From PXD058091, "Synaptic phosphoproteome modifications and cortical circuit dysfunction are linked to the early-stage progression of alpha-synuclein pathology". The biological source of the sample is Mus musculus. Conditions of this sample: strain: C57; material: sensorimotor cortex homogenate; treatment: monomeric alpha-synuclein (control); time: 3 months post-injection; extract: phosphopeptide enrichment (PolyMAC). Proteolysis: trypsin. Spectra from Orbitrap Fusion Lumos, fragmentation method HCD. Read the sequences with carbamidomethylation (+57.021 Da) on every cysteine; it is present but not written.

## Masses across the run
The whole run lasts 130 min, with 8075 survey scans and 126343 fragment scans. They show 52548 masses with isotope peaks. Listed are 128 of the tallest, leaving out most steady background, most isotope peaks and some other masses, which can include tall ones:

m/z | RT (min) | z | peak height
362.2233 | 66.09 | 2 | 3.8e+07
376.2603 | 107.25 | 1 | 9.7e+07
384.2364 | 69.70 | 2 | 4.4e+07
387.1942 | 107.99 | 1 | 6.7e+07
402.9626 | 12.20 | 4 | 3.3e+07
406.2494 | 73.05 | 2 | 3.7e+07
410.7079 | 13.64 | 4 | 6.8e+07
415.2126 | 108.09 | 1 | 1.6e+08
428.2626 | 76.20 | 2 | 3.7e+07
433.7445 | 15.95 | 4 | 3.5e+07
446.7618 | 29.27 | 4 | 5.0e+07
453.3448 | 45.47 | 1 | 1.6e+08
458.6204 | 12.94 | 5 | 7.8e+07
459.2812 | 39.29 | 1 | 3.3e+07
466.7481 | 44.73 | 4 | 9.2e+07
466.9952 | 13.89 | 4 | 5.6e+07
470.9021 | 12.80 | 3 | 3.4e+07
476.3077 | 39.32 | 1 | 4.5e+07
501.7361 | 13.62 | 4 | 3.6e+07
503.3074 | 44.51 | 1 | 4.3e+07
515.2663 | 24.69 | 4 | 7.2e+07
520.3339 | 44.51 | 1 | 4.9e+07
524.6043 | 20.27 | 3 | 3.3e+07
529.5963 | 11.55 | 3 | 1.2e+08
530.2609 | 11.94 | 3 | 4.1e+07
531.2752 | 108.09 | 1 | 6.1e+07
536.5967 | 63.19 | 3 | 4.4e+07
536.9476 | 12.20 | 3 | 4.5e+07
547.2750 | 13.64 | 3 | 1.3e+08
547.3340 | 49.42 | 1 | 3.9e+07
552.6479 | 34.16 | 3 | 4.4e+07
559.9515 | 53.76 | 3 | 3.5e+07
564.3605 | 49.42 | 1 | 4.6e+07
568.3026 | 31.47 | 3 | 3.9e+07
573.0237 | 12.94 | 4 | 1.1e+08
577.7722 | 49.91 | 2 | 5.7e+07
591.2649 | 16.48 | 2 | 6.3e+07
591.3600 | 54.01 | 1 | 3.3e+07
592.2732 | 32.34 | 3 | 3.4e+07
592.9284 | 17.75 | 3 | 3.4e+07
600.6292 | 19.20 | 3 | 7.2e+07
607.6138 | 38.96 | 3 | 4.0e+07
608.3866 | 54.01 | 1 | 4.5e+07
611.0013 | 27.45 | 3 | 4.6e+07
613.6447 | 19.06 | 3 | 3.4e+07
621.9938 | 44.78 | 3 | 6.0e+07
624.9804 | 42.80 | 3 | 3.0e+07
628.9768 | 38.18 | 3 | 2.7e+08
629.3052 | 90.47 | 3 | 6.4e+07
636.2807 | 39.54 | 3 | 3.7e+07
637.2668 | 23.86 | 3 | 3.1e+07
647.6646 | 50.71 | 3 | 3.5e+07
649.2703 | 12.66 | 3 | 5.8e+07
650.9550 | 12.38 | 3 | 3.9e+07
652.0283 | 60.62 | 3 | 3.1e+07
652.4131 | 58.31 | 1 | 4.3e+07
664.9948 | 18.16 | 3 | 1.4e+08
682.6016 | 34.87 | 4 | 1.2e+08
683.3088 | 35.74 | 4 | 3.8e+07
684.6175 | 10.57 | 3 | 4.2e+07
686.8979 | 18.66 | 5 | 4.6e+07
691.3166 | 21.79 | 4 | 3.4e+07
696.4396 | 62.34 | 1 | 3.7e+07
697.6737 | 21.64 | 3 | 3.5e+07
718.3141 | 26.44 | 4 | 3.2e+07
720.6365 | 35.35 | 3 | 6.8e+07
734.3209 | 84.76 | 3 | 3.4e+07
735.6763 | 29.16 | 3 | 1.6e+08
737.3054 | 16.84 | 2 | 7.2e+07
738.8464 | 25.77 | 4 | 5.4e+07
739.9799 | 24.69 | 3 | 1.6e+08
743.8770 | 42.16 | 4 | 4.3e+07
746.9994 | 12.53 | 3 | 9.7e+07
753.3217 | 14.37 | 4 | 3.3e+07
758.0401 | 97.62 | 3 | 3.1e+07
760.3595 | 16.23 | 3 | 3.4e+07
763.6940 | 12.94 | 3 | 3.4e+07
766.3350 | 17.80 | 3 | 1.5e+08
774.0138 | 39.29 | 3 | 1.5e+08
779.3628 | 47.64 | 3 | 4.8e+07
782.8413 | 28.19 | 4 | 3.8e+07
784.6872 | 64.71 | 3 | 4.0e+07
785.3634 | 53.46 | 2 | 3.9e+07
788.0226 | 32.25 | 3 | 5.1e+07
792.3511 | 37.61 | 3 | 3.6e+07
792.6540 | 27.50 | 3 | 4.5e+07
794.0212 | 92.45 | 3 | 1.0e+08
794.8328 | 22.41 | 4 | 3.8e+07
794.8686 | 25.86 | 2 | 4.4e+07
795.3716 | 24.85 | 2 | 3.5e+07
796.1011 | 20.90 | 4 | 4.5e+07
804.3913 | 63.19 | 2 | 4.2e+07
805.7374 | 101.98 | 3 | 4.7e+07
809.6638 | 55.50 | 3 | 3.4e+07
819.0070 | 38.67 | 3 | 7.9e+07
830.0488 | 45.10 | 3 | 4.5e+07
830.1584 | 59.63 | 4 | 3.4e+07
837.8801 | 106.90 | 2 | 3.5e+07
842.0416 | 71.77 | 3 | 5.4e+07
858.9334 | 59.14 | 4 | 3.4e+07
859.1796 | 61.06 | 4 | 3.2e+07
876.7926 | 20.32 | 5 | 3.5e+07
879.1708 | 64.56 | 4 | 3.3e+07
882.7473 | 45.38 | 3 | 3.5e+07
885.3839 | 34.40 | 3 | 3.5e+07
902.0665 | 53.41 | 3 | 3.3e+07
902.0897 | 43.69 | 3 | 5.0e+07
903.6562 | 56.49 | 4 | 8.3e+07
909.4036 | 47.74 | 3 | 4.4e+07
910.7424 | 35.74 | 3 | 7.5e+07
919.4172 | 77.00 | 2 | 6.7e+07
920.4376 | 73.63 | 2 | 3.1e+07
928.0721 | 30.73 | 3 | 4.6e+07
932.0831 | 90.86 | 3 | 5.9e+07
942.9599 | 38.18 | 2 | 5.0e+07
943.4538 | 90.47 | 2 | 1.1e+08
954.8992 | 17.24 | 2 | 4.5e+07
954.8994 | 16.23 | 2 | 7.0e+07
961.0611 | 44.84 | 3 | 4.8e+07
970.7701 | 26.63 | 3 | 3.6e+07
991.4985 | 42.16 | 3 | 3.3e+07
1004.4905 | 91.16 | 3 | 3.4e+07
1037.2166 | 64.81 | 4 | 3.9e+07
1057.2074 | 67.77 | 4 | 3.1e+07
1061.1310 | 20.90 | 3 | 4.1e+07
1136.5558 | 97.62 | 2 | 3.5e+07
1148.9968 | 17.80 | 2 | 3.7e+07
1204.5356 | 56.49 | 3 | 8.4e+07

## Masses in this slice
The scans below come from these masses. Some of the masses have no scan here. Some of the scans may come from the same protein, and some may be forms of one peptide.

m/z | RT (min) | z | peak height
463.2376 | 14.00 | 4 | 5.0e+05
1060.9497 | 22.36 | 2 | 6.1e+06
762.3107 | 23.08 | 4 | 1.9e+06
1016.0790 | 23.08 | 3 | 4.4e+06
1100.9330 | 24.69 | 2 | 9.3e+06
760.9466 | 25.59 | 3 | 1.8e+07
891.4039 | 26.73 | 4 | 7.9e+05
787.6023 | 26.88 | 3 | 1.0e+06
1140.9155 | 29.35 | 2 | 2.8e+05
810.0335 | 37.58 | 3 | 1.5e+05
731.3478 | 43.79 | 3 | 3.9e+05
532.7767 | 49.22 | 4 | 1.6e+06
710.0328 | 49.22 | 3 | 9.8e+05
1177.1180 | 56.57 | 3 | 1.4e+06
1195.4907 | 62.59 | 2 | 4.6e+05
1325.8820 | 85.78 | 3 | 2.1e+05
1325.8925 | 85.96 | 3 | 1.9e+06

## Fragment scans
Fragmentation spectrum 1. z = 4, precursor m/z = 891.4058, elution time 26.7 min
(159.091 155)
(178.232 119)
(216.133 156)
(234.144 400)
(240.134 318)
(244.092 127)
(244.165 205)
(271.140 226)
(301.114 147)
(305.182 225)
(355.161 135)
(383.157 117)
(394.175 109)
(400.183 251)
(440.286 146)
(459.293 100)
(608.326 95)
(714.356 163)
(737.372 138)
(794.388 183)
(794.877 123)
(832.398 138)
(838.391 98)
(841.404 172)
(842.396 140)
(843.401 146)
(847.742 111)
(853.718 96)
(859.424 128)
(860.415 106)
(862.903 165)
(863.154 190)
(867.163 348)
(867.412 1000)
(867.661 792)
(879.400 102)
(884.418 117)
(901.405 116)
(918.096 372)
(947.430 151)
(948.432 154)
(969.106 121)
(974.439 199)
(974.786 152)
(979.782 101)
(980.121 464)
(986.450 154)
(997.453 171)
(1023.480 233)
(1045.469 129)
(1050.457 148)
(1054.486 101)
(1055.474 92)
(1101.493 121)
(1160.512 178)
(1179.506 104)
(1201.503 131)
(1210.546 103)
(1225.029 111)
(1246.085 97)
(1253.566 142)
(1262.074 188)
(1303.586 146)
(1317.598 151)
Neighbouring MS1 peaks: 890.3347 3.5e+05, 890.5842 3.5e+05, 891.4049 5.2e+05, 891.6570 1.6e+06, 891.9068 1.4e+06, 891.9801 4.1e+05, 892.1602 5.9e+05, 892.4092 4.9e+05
Possible identities:
1) VGNEKWTEGGGHS(+79.97)REGVDDQESLRPSNQQASK (50%)
2) VGNEKWT(+79.97)EGGGHSREGVDDQESLRPSNQQASK (35%)
The doubt is over which residue is modified.
Fragment matches (best match): 234.144 -> y2, 305.182 -> y3, 859.424 -> y8, 608.326 -> y11²⁺, 794.388 -> y14²⁺, 271.140 -> b3, 400.183 -> b4, 714.356 -> b6, 216.133 -> y2-H2O, 842.396 -> y8-NH3, 383.157 -> b4-NH3, 244.092 -> internal EGG, 301.114 -> internal GNE, 159.091 -> immonium W, 843.401 -> y8-NH3 13C

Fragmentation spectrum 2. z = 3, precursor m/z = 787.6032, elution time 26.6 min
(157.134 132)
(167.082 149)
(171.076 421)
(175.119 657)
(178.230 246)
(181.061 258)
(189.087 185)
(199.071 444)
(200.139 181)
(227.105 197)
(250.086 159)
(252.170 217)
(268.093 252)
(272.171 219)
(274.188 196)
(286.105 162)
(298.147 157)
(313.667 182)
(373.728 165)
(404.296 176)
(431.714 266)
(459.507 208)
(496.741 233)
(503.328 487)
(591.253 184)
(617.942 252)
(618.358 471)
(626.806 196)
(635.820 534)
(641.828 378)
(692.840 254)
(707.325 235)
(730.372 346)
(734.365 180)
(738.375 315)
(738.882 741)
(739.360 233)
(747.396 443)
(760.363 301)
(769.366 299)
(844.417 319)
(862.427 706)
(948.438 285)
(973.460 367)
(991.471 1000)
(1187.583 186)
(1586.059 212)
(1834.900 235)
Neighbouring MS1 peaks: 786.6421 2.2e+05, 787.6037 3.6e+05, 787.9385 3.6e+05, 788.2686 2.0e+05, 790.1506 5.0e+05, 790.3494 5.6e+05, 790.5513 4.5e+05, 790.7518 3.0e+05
Possible identities:
1) ES(+79.97)SES(+79.97)T(+79.97)NTT(+79.97)IEDEDTKVR (30%)
2) ES(+79.97)SES(+79.97)TNT(+79.97)T(+79.97)IEDEDTKVR (10%)
3) ES(+79.97)SES(+79.97)T(+79.97)NT(+79.97)TIEDEDTKVR (10%)
4) ESS(+79.97)ES(+79.97)T(+79.97)NTT(+79.97)IEDEDTKVR (10%)
The doubt is over which residue is modified.
Fragment matches (best match): 175.119 -> y1, 274.188 -> y2, 503.328 -> y4, 252.170 -> y4²⁺, 618.358 -> y5, 747.396 -> y6, 862.427 -> y7, 431.714 -> y7²⁺, 991.471 -> y8, 730.372 -> y6-NH3, 844.417 -> y7-H2O, 973.460 -> y8-H2O, 1187.583 -> y10-H3PO4, 199.071 -> b2-H3PO4, 286.105 -> b3-H3PO4

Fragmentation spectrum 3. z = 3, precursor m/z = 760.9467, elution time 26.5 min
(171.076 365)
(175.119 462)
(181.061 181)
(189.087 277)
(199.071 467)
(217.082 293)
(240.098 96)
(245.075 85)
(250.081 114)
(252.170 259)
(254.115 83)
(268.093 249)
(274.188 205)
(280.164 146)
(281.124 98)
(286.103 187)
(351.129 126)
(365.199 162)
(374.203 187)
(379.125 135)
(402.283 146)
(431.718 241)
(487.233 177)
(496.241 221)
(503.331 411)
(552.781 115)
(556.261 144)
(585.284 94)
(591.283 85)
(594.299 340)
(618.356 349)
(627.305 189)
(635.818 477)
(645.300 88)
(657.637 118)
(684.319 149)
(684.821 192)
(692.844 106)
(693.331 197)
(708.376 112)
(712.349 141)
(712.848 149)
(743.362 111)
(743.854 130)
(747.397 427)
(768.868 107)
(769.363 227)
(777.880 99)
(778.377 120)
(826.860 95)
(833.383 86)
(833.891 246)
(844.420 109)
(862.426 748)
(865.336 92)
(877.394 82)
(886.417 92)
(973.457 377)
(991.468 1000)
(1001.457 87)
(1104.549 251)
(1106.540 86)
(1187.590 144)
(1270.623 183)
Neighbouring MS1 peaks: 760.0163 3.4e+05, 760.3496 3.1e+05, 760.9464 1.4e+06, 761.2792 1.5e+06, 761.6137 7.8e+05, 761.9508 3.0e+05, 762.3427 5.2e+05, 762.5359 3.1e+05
Possible identities:
1) ESSES(+79.97)T(+79.97)NTT(+79.97)IEDEDTKVR (35%)
2) ESS(+79.97)ES(+79.97)TNTT(+79.97)IEDEDTKVR (20%)
3) ESS(+79.97)EST(+79.97)NTT(+79.97)IEDEDTKVR (15%)
4) ES(+79.97)SES(+79.97)TNTT(+79.97)IEDEDTKVR (10%)
The doubt is over which residue is modified.
Fragment matches (best match): 175.119 -> y1, 274.188 -> y2, 402.283 -> y3, 503.331 -> y4, 252.170 -> y4²⁺, 618.356 -> y5, 747.397 -> y6, 374.203 -> y6²⁺, 862.426 -> y7, 431.718 -> y7²⁺, 991.468 -> y8, 496.241 -> y8²⁺, 1104.549 -> y9, 552.781 -> y9²⁺, 217.082 -> b2, 365.199 -> y6-H2O²⁺, 844.420 -> y7-H2O, 973.457 -> y8-H2O, 487.233 -> y8-H2O²⁺, 1187.590 -> y10-H3PO4, 594.299 -> y10-H3PO4²⁺, 199.071 -> b2-H2O, 286.103 -> b3-H2O, 189.087 -> a2, 245.075 -> internal ED

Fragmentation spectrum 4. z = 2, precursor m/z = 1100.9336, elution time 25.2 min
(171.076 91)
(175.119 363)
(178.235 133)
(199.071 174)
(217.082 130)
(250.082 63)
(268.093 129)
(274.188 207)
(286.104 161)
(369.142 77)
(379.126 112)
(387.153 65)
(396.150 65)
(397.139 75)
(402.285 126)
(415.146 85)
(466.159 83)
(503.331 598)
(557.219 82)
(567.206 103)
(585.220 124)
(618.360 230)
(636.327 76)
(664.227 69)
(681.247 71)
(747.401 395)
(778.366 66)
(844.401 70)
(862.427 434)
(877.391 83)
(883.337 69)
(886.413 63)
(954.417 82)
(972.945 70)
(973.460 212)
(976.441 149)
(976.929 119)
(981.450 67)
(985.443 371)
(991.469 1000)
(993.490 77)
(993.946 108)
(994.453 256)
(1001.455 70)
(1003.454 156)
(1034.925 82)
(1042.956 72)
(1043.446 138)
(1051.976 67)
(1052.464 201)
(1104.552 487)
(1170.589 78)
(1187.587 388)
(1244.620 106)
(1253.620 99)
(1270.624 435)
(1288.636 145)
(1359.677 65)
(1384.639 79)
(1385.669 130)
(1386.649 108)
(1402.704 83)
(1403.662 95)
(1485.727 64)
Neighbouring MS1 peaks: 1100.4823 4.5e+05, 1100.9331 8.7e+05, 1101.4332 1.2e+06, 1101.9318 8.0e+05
Possible identities:
1) ESSES(+79.97)TNTT(+79.97)IEDEDTKVR (35%)
2) ESS(+79.97)ESTNTT(+79.97)IEDEDTKVR (35%)
3) ESSEST(+79.97)NTT(+79.97)IEDEDTKVR (20%)
The doubt is over which residue is modified.
Fragment matches (best match): 175.119 -> y1, 274.188 -> y2, 402.285 -> y3, 503.331 -> y4, 618.360 -> y5, 747.401 -> y6, 862.427 -> y7, 991.469 -> y8, 1104.552 -> y9, 217.082 -> b2, 973.460 -> y8-H2O, 1187.587 -> y10-H3PO4, 1288.636 -> y11-H3PO4, 199.071 -> b2-H2O, 286.104 -> b3-H2O, 415.146 -> b4-H2O, 396.150 -> internal TT(+79.97)I

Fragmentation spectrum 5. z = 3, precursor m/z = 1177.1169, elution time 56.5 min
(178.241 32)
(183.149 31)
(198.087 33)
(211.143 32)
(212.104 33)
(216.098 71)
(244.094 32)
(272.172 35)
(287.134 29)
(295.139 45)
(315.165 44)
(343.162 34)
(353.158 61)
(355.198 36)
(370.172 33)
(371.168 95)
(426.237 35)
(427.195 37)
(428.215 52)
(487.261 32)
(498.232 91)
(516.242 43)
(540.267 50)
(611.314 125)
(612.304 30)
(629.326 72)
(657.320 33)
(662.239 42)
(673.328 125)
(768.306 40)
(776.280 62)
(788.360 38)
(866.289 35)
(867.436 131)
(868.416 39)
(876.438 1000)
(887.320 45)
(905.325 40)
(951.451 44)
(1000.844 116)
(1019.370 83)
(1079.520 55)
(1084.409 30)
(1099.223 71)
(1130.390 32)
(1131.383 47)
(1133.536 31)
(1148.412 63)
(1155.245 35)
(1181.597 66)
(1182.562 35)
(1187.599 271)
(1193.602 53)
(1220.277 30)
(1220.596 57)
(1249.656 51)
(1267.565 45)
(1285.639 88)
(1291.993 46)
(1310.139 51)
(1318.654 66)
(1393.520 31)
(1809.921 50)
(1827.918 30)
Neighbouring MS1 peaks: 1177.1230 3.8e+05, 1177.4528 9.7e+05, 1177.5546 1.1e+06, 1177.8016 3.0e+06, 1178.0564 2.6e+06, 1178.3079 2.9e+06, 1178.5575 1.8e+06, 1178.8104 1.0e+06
Possible identities:
1) GASAATGIPLES(+79.97)DEDSNDNDNDLENENCMHTN (80%)
2) GASAATGIPLESDEDS(+79.97)NDNDNDLENENCMHTN (10%)
The doubt is over which residue is modified.
Fragment matches (best match): 371.168 -> y3, 662.239 -> y5, 776.280 -> y6, 905.325 -> y7, 1019.370 -> y8, 1148.412 -> y9, 216.098 -> b3, 287.134 -> b4, 516.242 -> b7, 629.326 -> b8, 353.158 -> y3-H2O, 887.320 -> y7-H2O, 1130.390 -> y9-H2O, 1131.383 -> y9-NH3, 198.087 -> b3-H2O, 498.232 -> b7-H2O, 611.314 -> b8-H2O, 343.162 -> internal NDL

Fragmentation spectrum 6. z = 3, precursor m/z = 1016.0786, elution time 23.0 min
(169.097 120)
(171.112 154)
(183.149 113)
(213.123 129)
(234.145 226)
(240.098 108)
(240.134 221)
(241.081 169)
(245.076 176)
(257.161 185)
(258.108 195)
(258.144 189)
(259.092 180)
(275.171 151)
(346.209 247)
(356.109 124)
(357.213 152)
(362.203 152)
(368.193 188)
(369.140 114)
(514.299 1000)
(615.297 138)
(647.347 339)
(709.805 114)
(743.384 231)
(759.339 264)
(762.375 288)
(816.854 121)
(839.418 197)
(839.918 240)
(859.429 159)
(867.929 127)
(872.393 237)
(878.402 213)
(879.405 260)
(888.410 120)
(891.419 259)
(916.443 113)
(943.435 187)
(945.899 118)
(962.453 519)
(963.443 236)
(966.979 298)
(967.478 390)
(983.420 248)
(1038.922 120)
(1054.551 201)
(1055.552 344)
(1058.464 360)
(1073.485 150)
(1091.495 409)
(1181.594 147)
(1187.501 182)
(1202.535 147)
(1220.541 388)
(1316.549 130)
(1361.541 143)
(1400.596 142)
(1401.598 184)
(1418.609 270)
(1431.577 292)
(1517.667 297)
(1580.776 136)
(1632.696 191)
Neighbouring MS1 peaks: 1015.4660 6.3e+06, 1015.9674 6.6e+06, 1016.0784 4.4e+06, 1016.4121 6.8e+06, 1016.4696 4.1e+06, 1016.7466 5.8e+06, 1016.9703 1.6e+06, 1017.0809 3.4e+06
Possible identities:
1) KVEEEQEADEEDVS(+79.97)EEEAEDREGASK (98%)
Fragment matches: 234.145 -> y2, 362.203 -> y4, 647.347 -> y6, 762.375 -> y7, 891.419 -> y8, 962.453 -> y9, 1091.495 -> y10, 1220.541 -> y11, 357.213 -> b3, 615.297 -> b5, 872.393 -> b7, 943.435 -> b8, 1058.464 -> b9, 1187.501 -> b10, 1316.549 -> b11, 1431.577 -> b12, 1073.485 -> y10-H2O, 1202.535 -> y11-H2O, 1418.609 -> y13-H3PO4, 709.805 -> y13-H3PO4²⁺, 1517.667 -> y14-H3PO4, 759.339 -> y14-H3PO4²⁺, 1632.696 -> y15-H3PO4, 816.854 -> y15-H3PO4²⁺, 945.899 -> y17-H3PO4²⁺, 1038.922 -> y19-H3PO4²⁺, 983.420 -> parent-H3PO4³⁺, 240.098 -> internal EQ-H2O, 241.081 -> internal EE-H2O, 245.076 -> internal DE, 258.108 -> internal EQ, 259.092 -> internal EE

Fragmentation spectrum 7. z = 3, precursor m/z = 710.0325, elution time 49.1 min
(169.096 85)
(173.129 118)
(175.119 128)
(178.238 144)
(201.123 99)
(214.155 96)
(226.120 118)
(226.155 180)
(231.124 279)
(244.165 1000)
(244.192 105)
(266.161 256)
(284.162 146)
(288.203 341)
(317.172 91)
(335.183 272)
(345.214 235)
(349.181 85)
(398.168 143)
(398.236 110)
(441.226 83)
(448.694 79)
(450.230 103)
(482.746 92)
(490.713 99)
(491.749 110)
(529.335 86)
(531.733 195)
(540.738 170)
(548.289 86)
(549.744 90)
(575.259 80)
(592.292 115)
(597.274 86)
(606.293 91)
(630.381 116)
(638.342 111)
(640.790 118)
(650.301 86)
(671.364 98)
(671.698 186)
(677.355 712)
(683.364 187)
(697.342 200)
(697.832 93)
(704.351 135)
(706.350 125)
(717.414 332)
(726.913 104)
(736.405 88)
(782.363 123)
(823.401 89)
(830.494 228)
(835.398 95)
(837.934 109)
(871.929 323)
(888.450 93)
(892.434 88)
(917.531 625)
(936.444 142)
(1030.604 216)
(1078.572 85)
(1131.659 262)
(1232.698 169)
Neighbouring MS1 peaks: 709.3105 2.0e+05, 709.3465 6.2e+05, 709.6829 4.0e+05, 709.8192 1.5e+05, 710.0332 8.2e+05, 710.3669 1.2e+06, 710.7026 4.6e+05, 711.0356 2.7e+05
Possible identities:
1) KHS(+79.97)PQHTTTLSLSTLATPK (99%)
Fragment matches: 244.165 -> y2, 345.214 -> y3, 529.335 -> y5, 630.381 -> y6, 717.414 -> y7, 830.494 -> y8, 917.531 -> y9, 1030.604 -> y10, 1131.659 -> y11, 1232.698 -> y12, 266.161 -> b2, 398.168 -> b6²⁺, 448.694 -> b7²⁺, 549.744 -> b9²⁺, 606.293 -> b10²⁺, 706.350 -> b12²⁺, 892.434 -> b16²⁺, 226.155 -> y2-H2O, 398.236 -> y4-H2O, 726.913 -> y14-H2O²⁺, 335.183 -> b3-H3PO4, 697.342 -> b6-H3PO4, 349.181 -> b6-H3PO4²⁺, 450.230 -> b8-H3PO4²⁺, 540.738 -> b9-H2O²⁺, 597.274 -> b10-H2O²⁺, 640.790 -> b11-H2O²⁺, 697.832 -> b12-NH3²⁺, 704.351 -> parent-NH3³⁺, 173.129 -> internal LS-CO, 201.123 -> internal LS, 226.120 -> internal PQ

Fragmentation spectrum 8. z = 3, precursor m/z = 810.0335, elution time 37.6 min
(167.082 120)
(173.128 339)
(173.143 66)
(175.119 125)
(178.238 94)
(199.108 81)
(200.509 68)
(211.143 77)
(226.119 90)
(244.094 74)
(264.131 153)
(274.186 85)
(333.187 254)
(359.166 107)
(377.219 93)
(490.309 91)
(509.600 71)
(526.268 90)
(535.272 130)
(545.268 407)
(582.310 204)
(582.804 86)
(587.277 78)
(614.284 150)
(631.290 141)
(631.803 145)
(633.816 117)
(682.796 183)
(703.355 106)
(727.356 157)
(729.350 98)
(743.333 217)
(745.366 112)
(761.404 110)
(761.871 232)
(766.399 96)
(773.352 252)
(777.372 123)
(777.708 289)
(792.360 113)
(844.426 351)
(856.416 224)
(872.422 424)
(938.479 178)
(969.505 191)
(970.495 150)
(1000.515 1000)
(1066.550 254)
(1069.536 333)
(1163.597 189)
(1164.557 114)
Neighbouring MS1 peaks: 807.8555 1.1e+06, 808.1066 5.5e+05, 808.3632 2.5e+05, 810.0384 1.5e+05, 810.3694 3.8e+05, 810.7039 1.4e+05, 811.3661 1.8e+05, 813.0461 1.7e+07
Possible identities:
1) RSDSQQAVKS(+79.97)PPLLES(+79.97)PDASR (99%)
Fragment matches: 175.119 -> y1, 333.187 -> y3, 545.268 -> y5, 631.290 -> y11²⁺, 359.166 -> b3, 773.352 -> b7, 872.422 -> b8, 1000.515 -> b9, 264.131 -> y5-H2O²⁺, 614.284 -> y6-H3PO4, 743.333 -> y7-H3PO4, 856.416 -> y8-H3PO4, 969.505 -> y9-H3PO4, 1066.550 -> y10-H3PO4, 1163.597 -> y11-H3PO4, 582.310 -> y11-H3PO4²⁺, 1069.536 -> b10-H3PO4, 535.272 -> b10-H3PO4²⁺, 729.350 -> b13-NH3²⁺, 844.426 -> a8, 777.372 -> parent-H3PO4³⁺, 211.143 -> internal PL, 777.708 -> parent-H3PO4³⁺ 13C

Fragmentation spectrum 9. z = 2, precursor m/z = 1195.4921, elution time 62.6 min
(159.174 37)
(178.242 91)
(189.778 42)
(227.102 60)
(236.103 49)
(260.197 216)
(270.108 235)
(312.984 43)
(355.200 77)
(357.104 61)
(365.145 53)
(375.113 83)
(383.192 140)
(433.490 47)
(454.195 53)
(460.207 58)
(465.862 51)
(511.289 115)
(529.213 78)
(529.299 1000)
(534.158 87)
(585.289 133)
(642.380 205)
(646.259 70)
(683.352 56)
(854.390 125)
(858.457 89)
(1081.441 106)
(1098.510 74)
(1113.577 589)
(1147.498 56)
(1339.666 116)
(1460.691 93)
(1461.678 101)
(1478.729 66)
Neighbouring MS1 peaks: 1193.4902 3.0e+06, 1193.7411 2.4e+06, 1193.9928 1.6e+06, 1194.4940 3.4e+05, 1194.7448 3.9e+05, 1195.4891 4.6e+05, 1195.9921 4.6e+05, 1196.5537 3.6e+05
Possible identities:
1) SDDGLSAAS(+79.97)S(+79.97)PEPGTSELPGDLK (60%)
2) SDDGLS(+79.97)AASS(+79.97)PEPGTSELPGDLK (20%)
3) SDDGLS(+79.97)AAS(+79.97)SPEPGTSELPGDLK (5%)
The doubt is over which residue is modified.
Fragment matches (best match): 260.197 -> y2, 529.299 -> y5, 642.380 -> y6, 858.457 -> y8, 1113.577 -> y11, 1339.666 -> y13, 375.113 -> b4, 646.259 -> b7, 511.289 -> y5-H2O, 357.104 -> b4-H2O, 227.102 -> internal PE, 270.108 -> internal PGD, 383.192 -> internal LPGD, 585.289 -> internal PGTSEL

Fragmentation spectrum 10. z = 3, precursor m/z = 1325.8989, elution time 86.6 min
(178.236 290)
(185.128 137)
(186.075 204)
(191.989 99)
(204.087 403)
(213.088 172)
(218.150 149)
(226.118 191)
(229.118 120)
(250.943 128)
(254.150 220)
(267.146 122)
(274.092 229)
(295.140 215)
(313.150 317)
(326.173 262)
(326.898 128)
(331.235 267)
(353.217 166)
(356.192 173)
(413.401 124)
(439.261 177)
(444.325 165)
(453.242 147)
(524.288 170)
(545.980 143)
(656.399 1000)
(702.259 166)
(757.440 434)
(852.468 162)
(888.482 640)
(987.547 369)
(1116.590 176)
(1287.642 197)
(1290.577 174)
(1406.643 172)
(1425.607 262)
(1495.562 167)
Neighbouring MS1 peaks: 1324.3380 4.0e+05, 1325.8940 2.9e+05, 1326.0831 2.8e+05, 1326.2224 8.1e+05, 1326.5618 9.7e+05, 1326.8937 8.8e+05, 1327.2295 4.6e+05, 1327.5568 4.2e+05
Possible identities:
1) IDEPNT(+79.97)PYHNMIGDDEDAYSDSEGNEVMTPDILAK (65%)
2) IDEPNTPYHNMIGDDEDAYS(+79.97)DSEGNEVMTPDILAK (15%)
3) IDEPNTPYHNMIGDDEDAYSDS(+79.97)EGNEVMTPDILAK (10%)
The doubt is over which residue is modified.
Fragment matches (best match): 218.150 -> y2, 331.235 -> y3, 444.325 -> y4, 656.399 -> y6, 757.440 -> y7, 888.482 -> y8, 987.547 -> y9, 1116.590 -> y10, 1287.642 -> y12, 229.118 -> b2, 326.173 -> internal PDI

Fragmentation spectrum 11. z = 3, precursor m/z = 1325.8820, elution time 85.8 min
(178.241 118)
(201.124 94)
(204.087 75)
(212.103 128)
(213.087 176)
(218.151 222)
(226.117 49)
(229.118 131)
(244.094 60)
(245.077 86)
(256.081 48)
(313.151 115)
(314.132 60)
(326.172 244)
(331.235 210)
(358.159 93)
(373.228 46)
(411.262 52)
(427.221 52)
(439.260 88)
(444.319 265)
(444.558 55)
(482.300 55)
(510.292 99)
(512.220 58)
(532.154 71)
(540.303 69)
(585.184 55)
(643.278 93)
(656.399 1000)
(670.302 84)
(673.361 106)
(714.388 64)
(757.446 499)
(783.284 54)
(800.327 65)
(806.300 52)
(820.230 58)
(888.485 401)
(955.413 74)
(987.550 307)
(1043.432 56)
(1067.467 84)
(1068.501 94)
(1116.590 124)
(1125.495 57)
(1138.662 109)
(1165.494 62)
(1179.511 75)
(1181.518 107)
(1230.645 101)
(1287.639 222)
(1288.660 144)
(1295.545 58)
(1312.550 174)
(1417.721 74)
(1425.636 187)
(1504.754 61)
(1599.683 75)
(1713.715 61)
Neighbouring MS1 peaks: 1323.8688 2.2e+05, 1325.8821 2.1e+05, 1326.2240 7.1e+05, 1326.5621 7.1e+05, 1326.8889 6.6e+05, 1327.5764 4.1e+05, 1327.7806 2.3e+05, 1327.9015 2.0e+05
Possible identities:
1) IDEPNTPYHNMIGDDEDAYS(+79.97)DSEGNEVMTPDILAK (50%)
2) IDEPNTPYHNMIGDDEDAYSDS(+79.97)EGNEVMTPDILAK (35%)
3) IDEPNTPYHNMIGDDEDAY(+79.97)SDSEGNEVMTPDILAK (5%)
The doubt is over which residue is modified.
Fragment matches (best match): 218.151 -> y2, 331.235 -> y3, 444.319 -> y4, 656.399 -> y6, 757.446 -> y7, 888.485 -> y8, 987.550 -> y9, 1116.590 -> y10, 1230.645 -> y11, 1287.639 -> y12, 229.118 -> b2, 358.159 -> b3, 670.302 -> b6, 1067.467 -> b9, 1181.518 -> b10, 1312.550 -> b11, 1425.636 -> b12, 1295.545 -> b11-NH3, 201.124 -> a2, 212.103 -> internal PN, 213.087 -> internal PD, 244.094 -> internal NE, 245.077 -> internal DE, 313.151 -> internal PNT, 314.132 -> internal TPD, 326.172 -> internal PDI, 427.221 -> internal TPDI, 510.292 -> internal PDILA

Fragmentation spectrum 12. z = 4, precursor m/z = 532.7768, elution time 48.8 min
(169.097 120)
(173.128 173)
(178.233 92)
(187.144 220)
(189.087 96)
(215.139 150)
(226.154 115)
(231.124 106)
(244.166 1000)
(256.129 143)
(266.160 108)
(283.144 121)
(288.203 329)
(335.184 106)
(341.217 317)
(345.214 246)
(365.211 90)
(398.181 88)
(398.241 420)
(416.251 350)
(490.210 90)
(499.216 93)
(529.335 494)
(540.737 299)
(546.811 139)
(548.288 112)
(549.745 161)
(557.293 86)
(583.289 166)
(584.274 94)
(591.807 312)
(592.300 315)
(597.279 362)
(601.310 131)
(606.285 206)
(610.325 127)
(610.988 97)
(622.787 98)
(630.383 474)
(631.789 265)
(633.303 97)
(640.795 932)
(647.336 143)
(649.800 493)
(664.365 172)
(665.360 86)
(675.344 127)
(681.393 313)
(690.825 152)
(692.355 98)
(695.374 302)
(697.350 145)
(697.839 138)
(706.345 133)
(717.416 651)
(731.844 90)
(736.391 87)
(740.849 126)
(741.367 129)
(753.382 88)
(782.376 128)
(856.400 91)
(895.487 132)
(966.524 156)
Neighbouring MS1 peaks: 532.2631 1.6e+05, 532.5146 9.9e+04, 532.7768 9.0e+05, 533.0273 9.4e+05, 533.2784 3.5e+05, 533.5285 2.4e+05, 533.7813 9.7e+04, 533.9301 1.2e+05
Same neutral mass as scan 7, in a different charge state and at about the same time. The peaks in common include that scan's b9²⁺, b10²⁺, b12²⁺, y2, y3, y5, y6 and y7.
Possible identities:
1) KHS(+79.97)PQHTTTLSLSTLATPK (95%)
Fragment matches: 244.166 -> y2, 345.214 -> y3, 416.251 -> y4, 529.335 -> y5, 630.383 -> y6, 717.416 -> y7, 266.160 -> b2, 499.216 -> b8²⁺, 549.745 -> b9²⁺, 606.285 -> b10²⁺, 649.800 -> b11²⁺, 706.345 -> b12²⁺, 226.154 -> y2-H2O, 398.241 -> y4-H2O, 335.184 -> b3-H3PO4, 697.350 -> b6-H3PO4, 490.210 -> b8-H2O²⁺, 540.737 -> b9-H2O²⁺, 557.293 -> b10-H3PO4²⁺, 597.279 -> b10-H2O²⁺, 640.795 -> b11-H2O²⁺, 740.849 -> b13-H2O²⁺, 187.144 -> internal TL-CO, 189.087 -> internal ST, 215.139 -> internal TL

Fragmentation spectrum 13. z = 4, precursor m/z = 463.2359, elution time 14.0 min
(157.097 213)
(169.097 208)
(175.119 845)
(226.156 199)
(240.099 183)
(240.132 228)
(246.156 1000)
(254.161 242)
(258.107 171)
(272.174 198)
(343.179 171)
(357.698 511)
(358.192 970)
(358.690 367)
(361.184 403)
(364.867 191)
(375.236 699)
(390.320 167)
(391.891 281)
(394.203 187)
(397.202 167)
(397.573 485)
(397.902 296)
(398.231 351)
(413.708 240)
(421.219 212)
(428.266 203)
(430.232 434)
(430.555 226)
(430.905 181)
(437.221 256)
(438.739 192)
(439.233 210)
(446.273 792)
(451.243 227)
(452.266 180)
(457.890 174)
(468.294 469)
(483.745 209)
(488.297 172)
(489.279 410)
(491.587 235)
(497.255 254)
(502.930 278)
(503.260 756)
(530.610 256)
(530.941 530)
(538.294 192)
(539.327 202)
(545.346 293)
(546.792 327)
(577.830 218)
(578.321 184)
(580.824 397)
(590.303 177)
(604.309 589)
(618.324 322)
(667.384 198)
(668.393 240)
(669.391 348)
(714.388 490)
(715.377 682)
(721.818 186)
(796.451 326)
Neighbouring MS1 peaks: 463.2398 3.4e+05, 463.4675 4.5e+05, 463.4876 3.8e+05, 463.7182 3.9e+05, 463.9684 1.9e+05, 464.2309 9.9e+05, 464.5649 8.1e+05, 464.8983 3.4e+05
Possible identities:
1) RPS(+79.97)PKESKEADVATVR (95%)
Fragment matches: 175.119 -> y1, 375.236 -> y3, 446.273 -> y4, 545.346 -> y5, 538.294 -> y10²⁺, 715.377 -> y13²⁺, 254.161 -> b2, 428.266 -> y4-H2O, 714.388 -> y7-NH3, 357.698 -> y7-NH3²⁺, 546.792 -> b10-H3PO4²⁺, 604.309 -> b11-H3PO4²⁺, 438.739 -> parent-H3PO4⁴⁺

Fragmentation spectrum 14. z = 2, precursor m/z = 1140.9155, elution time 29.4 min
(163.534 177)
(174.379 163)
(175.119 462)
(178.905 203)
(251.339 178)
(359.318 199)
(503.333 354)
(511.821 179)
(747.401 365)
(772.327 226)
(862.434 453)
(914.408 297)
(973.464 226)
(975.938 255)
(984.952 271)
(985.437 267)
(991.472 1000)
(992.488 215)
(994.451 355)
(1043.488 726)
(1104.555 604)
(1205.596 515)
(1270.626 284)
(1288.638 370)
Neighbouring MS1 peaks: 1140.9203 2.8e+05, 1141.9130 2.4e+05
Possible identities:
1) ES(+79.97)SES(+79.97)TNT(+79.97)TIEDEDTKVR (15%)
2) ESS(+79.97)ES(+79.97)TNT(+79.97)TIEDEDTKVR (15%)
3) ES(+79.97)S(+79.97)ESTNT(+79.97)TIEDEDTKVR (10%)
4) ES(+79.97)S(+79.97)ES(+79.97)TNTTIEDEDTKVR (5%)
The doubt is over which residue is modified.
Fragment matches (best match): 175.119 -> y1, 503.333 -> y4, 747.401 -> y6, 862.434 -> y7, 991.472 -> y8, 1104.555 -> y9, 1205.596 -> y10, 973.464 -> y8-H2O, 1288.638 -> y11-H3PO4

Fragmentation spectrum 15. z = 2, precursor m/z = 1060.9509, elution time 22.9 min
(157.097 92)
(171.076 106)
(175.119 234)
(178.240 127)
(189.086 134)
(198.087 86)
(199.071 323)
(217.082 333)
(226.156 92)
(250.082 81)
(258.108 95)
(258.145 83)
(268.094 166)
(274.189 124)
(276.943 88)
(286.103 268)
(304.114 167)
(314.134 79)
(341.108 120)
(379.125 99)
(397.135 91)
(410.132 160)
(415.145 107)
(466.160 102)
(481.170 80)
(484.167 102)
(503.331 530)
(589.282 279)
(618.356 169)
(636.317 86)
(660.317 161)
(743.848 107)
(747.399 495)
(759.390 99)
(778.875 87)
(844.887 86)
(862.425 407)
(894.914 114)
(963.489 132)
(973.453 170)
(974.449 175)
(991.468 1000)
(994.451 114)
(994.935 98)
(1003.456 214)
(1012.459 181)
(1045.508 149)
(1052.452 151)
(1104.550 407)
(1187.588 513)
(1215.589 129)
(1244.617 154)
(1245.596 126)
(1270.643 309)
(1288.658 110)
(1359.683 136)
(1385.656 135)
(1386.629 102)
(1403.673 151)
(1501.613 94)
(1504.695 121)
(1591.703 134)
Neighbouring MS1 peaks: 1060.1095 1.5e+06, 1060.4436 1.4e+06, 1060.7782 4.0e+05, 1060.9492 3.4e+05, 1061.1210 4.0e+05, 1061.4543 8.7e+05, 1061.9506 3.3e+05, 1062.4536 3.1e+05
Possible identities:
1) ESSESTNTT(+79.97)IEDEDTKVR (75%)
2) ESSESTNT(+79.97)TIEDEDTKVR (10%)
3) ESSEST(+79.97)NTTIEDEDTKVR (5%)
4) ESSES(+79.97)TNTTIEDEDTKVR (5%)
The doubt is over which residue is modified.
Fragment matches (best match): 175.119 -> y1, 274.189 -> y2, 503.331 -> y4, 618.356 -> y5, 747.399 -> y6, 862.425 -> y7, 991.468 -> y8, 1104.550 -> y9, 217.082 -> b2, 304.114 -> b3, 973.453 -> y8-H2O, 974.449 -> y8-NH3, 1187.588 -> y10-H3PO4, 199.071 -> b2-H2O, 286.103 -> b3-H2O, 415.145 -> b4-H2O, 189.086 -> a2

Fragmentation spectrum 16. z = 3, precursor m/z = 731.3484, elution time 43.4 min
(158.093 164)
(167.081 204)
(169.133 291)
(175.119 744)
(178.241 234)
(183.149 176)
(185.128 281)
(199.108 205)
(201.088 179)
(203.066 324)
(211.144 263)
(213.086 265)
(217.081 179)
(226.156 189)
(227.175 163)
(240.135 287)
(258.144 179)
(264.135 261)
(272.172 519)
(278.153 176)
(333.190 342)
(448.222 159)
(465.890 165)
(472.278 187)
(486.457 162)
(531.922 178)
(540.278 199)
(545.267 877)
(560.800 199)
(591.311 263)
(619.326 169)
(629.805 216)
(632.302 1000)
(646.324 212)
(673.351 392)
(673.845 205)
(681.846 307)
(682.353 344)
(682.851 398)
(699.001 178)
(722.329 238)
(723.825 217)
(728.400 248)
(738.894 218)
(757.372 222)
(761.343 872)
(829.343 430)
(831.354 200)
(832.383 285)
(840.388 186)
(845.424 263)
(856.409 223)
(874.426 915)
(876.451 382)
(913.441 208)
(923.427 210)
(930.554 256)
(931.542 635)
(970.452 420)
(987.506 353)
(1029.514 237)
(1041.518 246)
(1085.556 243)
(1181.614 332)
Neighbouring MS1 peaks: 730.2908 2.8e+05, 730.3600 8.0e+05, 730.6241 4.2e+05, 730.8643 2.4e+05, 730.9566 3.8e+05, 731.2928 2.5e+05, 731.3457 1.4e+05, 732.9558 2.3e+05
Compared with scan 8, this peptide measures about 236.06 Da lighter. Recurring here: scan 8's y1, y3 and y5.
Possible identities:
1) SDSQQAVKS(+79.97)PPLLESPDASR (75%)
2) SDS(+79.97)QQAVKSPPLLESPDASR (20%)
The doubt is over which residue is modified.
Fragment matches (best match): 175.119 -> y1, 333.190 -> y3, 545.267 -> y5, 632.302 -> y6, 761.343 -> y7, 874.426 -> y8, 987.506 -> y9, 1181.614 -> y11, 591.311 -> y11²⁺, 203.066 -> b2, 158.093 -> y1-NH3, 264.135 -> y5-H2O²⁺, 856.409 -> y8-H2O, 913.441 -> b9-H3PO4

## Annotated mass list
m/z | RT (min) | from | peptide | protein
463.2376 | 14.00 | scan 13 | RPS(+79.97)PKESKEADVATVR | Chgb
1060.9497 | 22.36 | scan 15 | ESSESTNTT(+79.97)IEDEDTKVR (site uncertain) | Camk2a
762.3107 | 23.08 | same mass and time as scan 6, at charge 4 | KVEEEQEADEEDVS(+79.97)EEEAEDREGASK | Tmx1
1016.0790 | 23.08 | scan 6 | KVEEEQEADEEDVS(+79.97)EEEAEDREGASK | Tmx1
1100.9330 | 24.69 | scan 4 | ESSES(+79.97)TNTT(+79.97)IEDEDTKVR (site uncertain) | Camk2a
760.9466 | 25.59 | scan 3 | ESSES(+79.97)T(+79.97)NTT(+79.97)IEDEDTKVR (only a guess) | Camk2a, if the peptide is right
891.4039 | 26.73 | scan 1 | VGNEKWTEGGGHS(+79.97)REGVDDQESLRPSNQQASK (site uncertain) | Chgb
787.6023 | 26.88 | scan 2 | ES(+79.97)SES(+79.97)T(+79.97)NTT(+79.97)IEDEDTKVR (only a guess) | Camk2a, if the peptide is right
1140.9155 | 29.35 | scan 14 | ES(+79.97)SES(+79.97)TNT(+79.97)TIEDEDTKVR (only a guess) | Camk2a, if the peptide is right
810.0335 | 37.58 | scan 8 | RSDSQQAVKS(+79.97)PPLLES(+79.97)PDASR | Snx17
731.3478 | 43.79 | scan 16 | SDSQQAVKS(+79.97)PPLLESPDASR (site uncertain) | Snx17
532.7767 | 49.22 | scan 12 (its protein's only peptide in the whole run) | KHS(+79.97)PQHTTTLSLSTLATPK | Efnb2 (rests on one peptide)
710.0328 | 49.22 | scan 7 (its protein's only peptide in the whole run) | KHS(+79.97)PQHTTTLSLSTLATPK | Efnb2 (rests on one peptide)
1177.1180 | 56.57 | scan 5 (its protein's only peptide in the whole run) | GASAATGIPLES(+79.97)DEDSNDNDNDLENENCMHTN (site uncertain) | Usp15 (rests on one peptide)
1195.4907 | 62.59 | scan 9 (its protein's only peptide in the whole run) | SDDGLSAAS(+79.97)S(+79.97)PEPGTSELPGDLK (site uncertain) | Bcl11b (rests on one peptide)
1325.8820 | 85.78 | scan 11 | IDEPNTPYHNMIGDDEDAYS(+79.97)DSEGNEVMTPDILAK (site uncertain) | Ppp1r2
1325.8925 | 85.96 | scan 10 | IDEPNT(+79.97)PYHNMIGDDEDAYSDSEGNEVMTPDILAK (site uncertain) | Ppp1r2

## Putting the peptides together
- Scans 1 and 13: 2 peptides of Secretogranin-1 (Chgb, P16014). These scans cover residues 117-148 and 312-327 of its 677 residues.
- Scans 8 and 16: 2 peptides of Sorting nexin-17 (Snx17, Q8BVL3). These scans cover residues 406-426 of its 470 residues.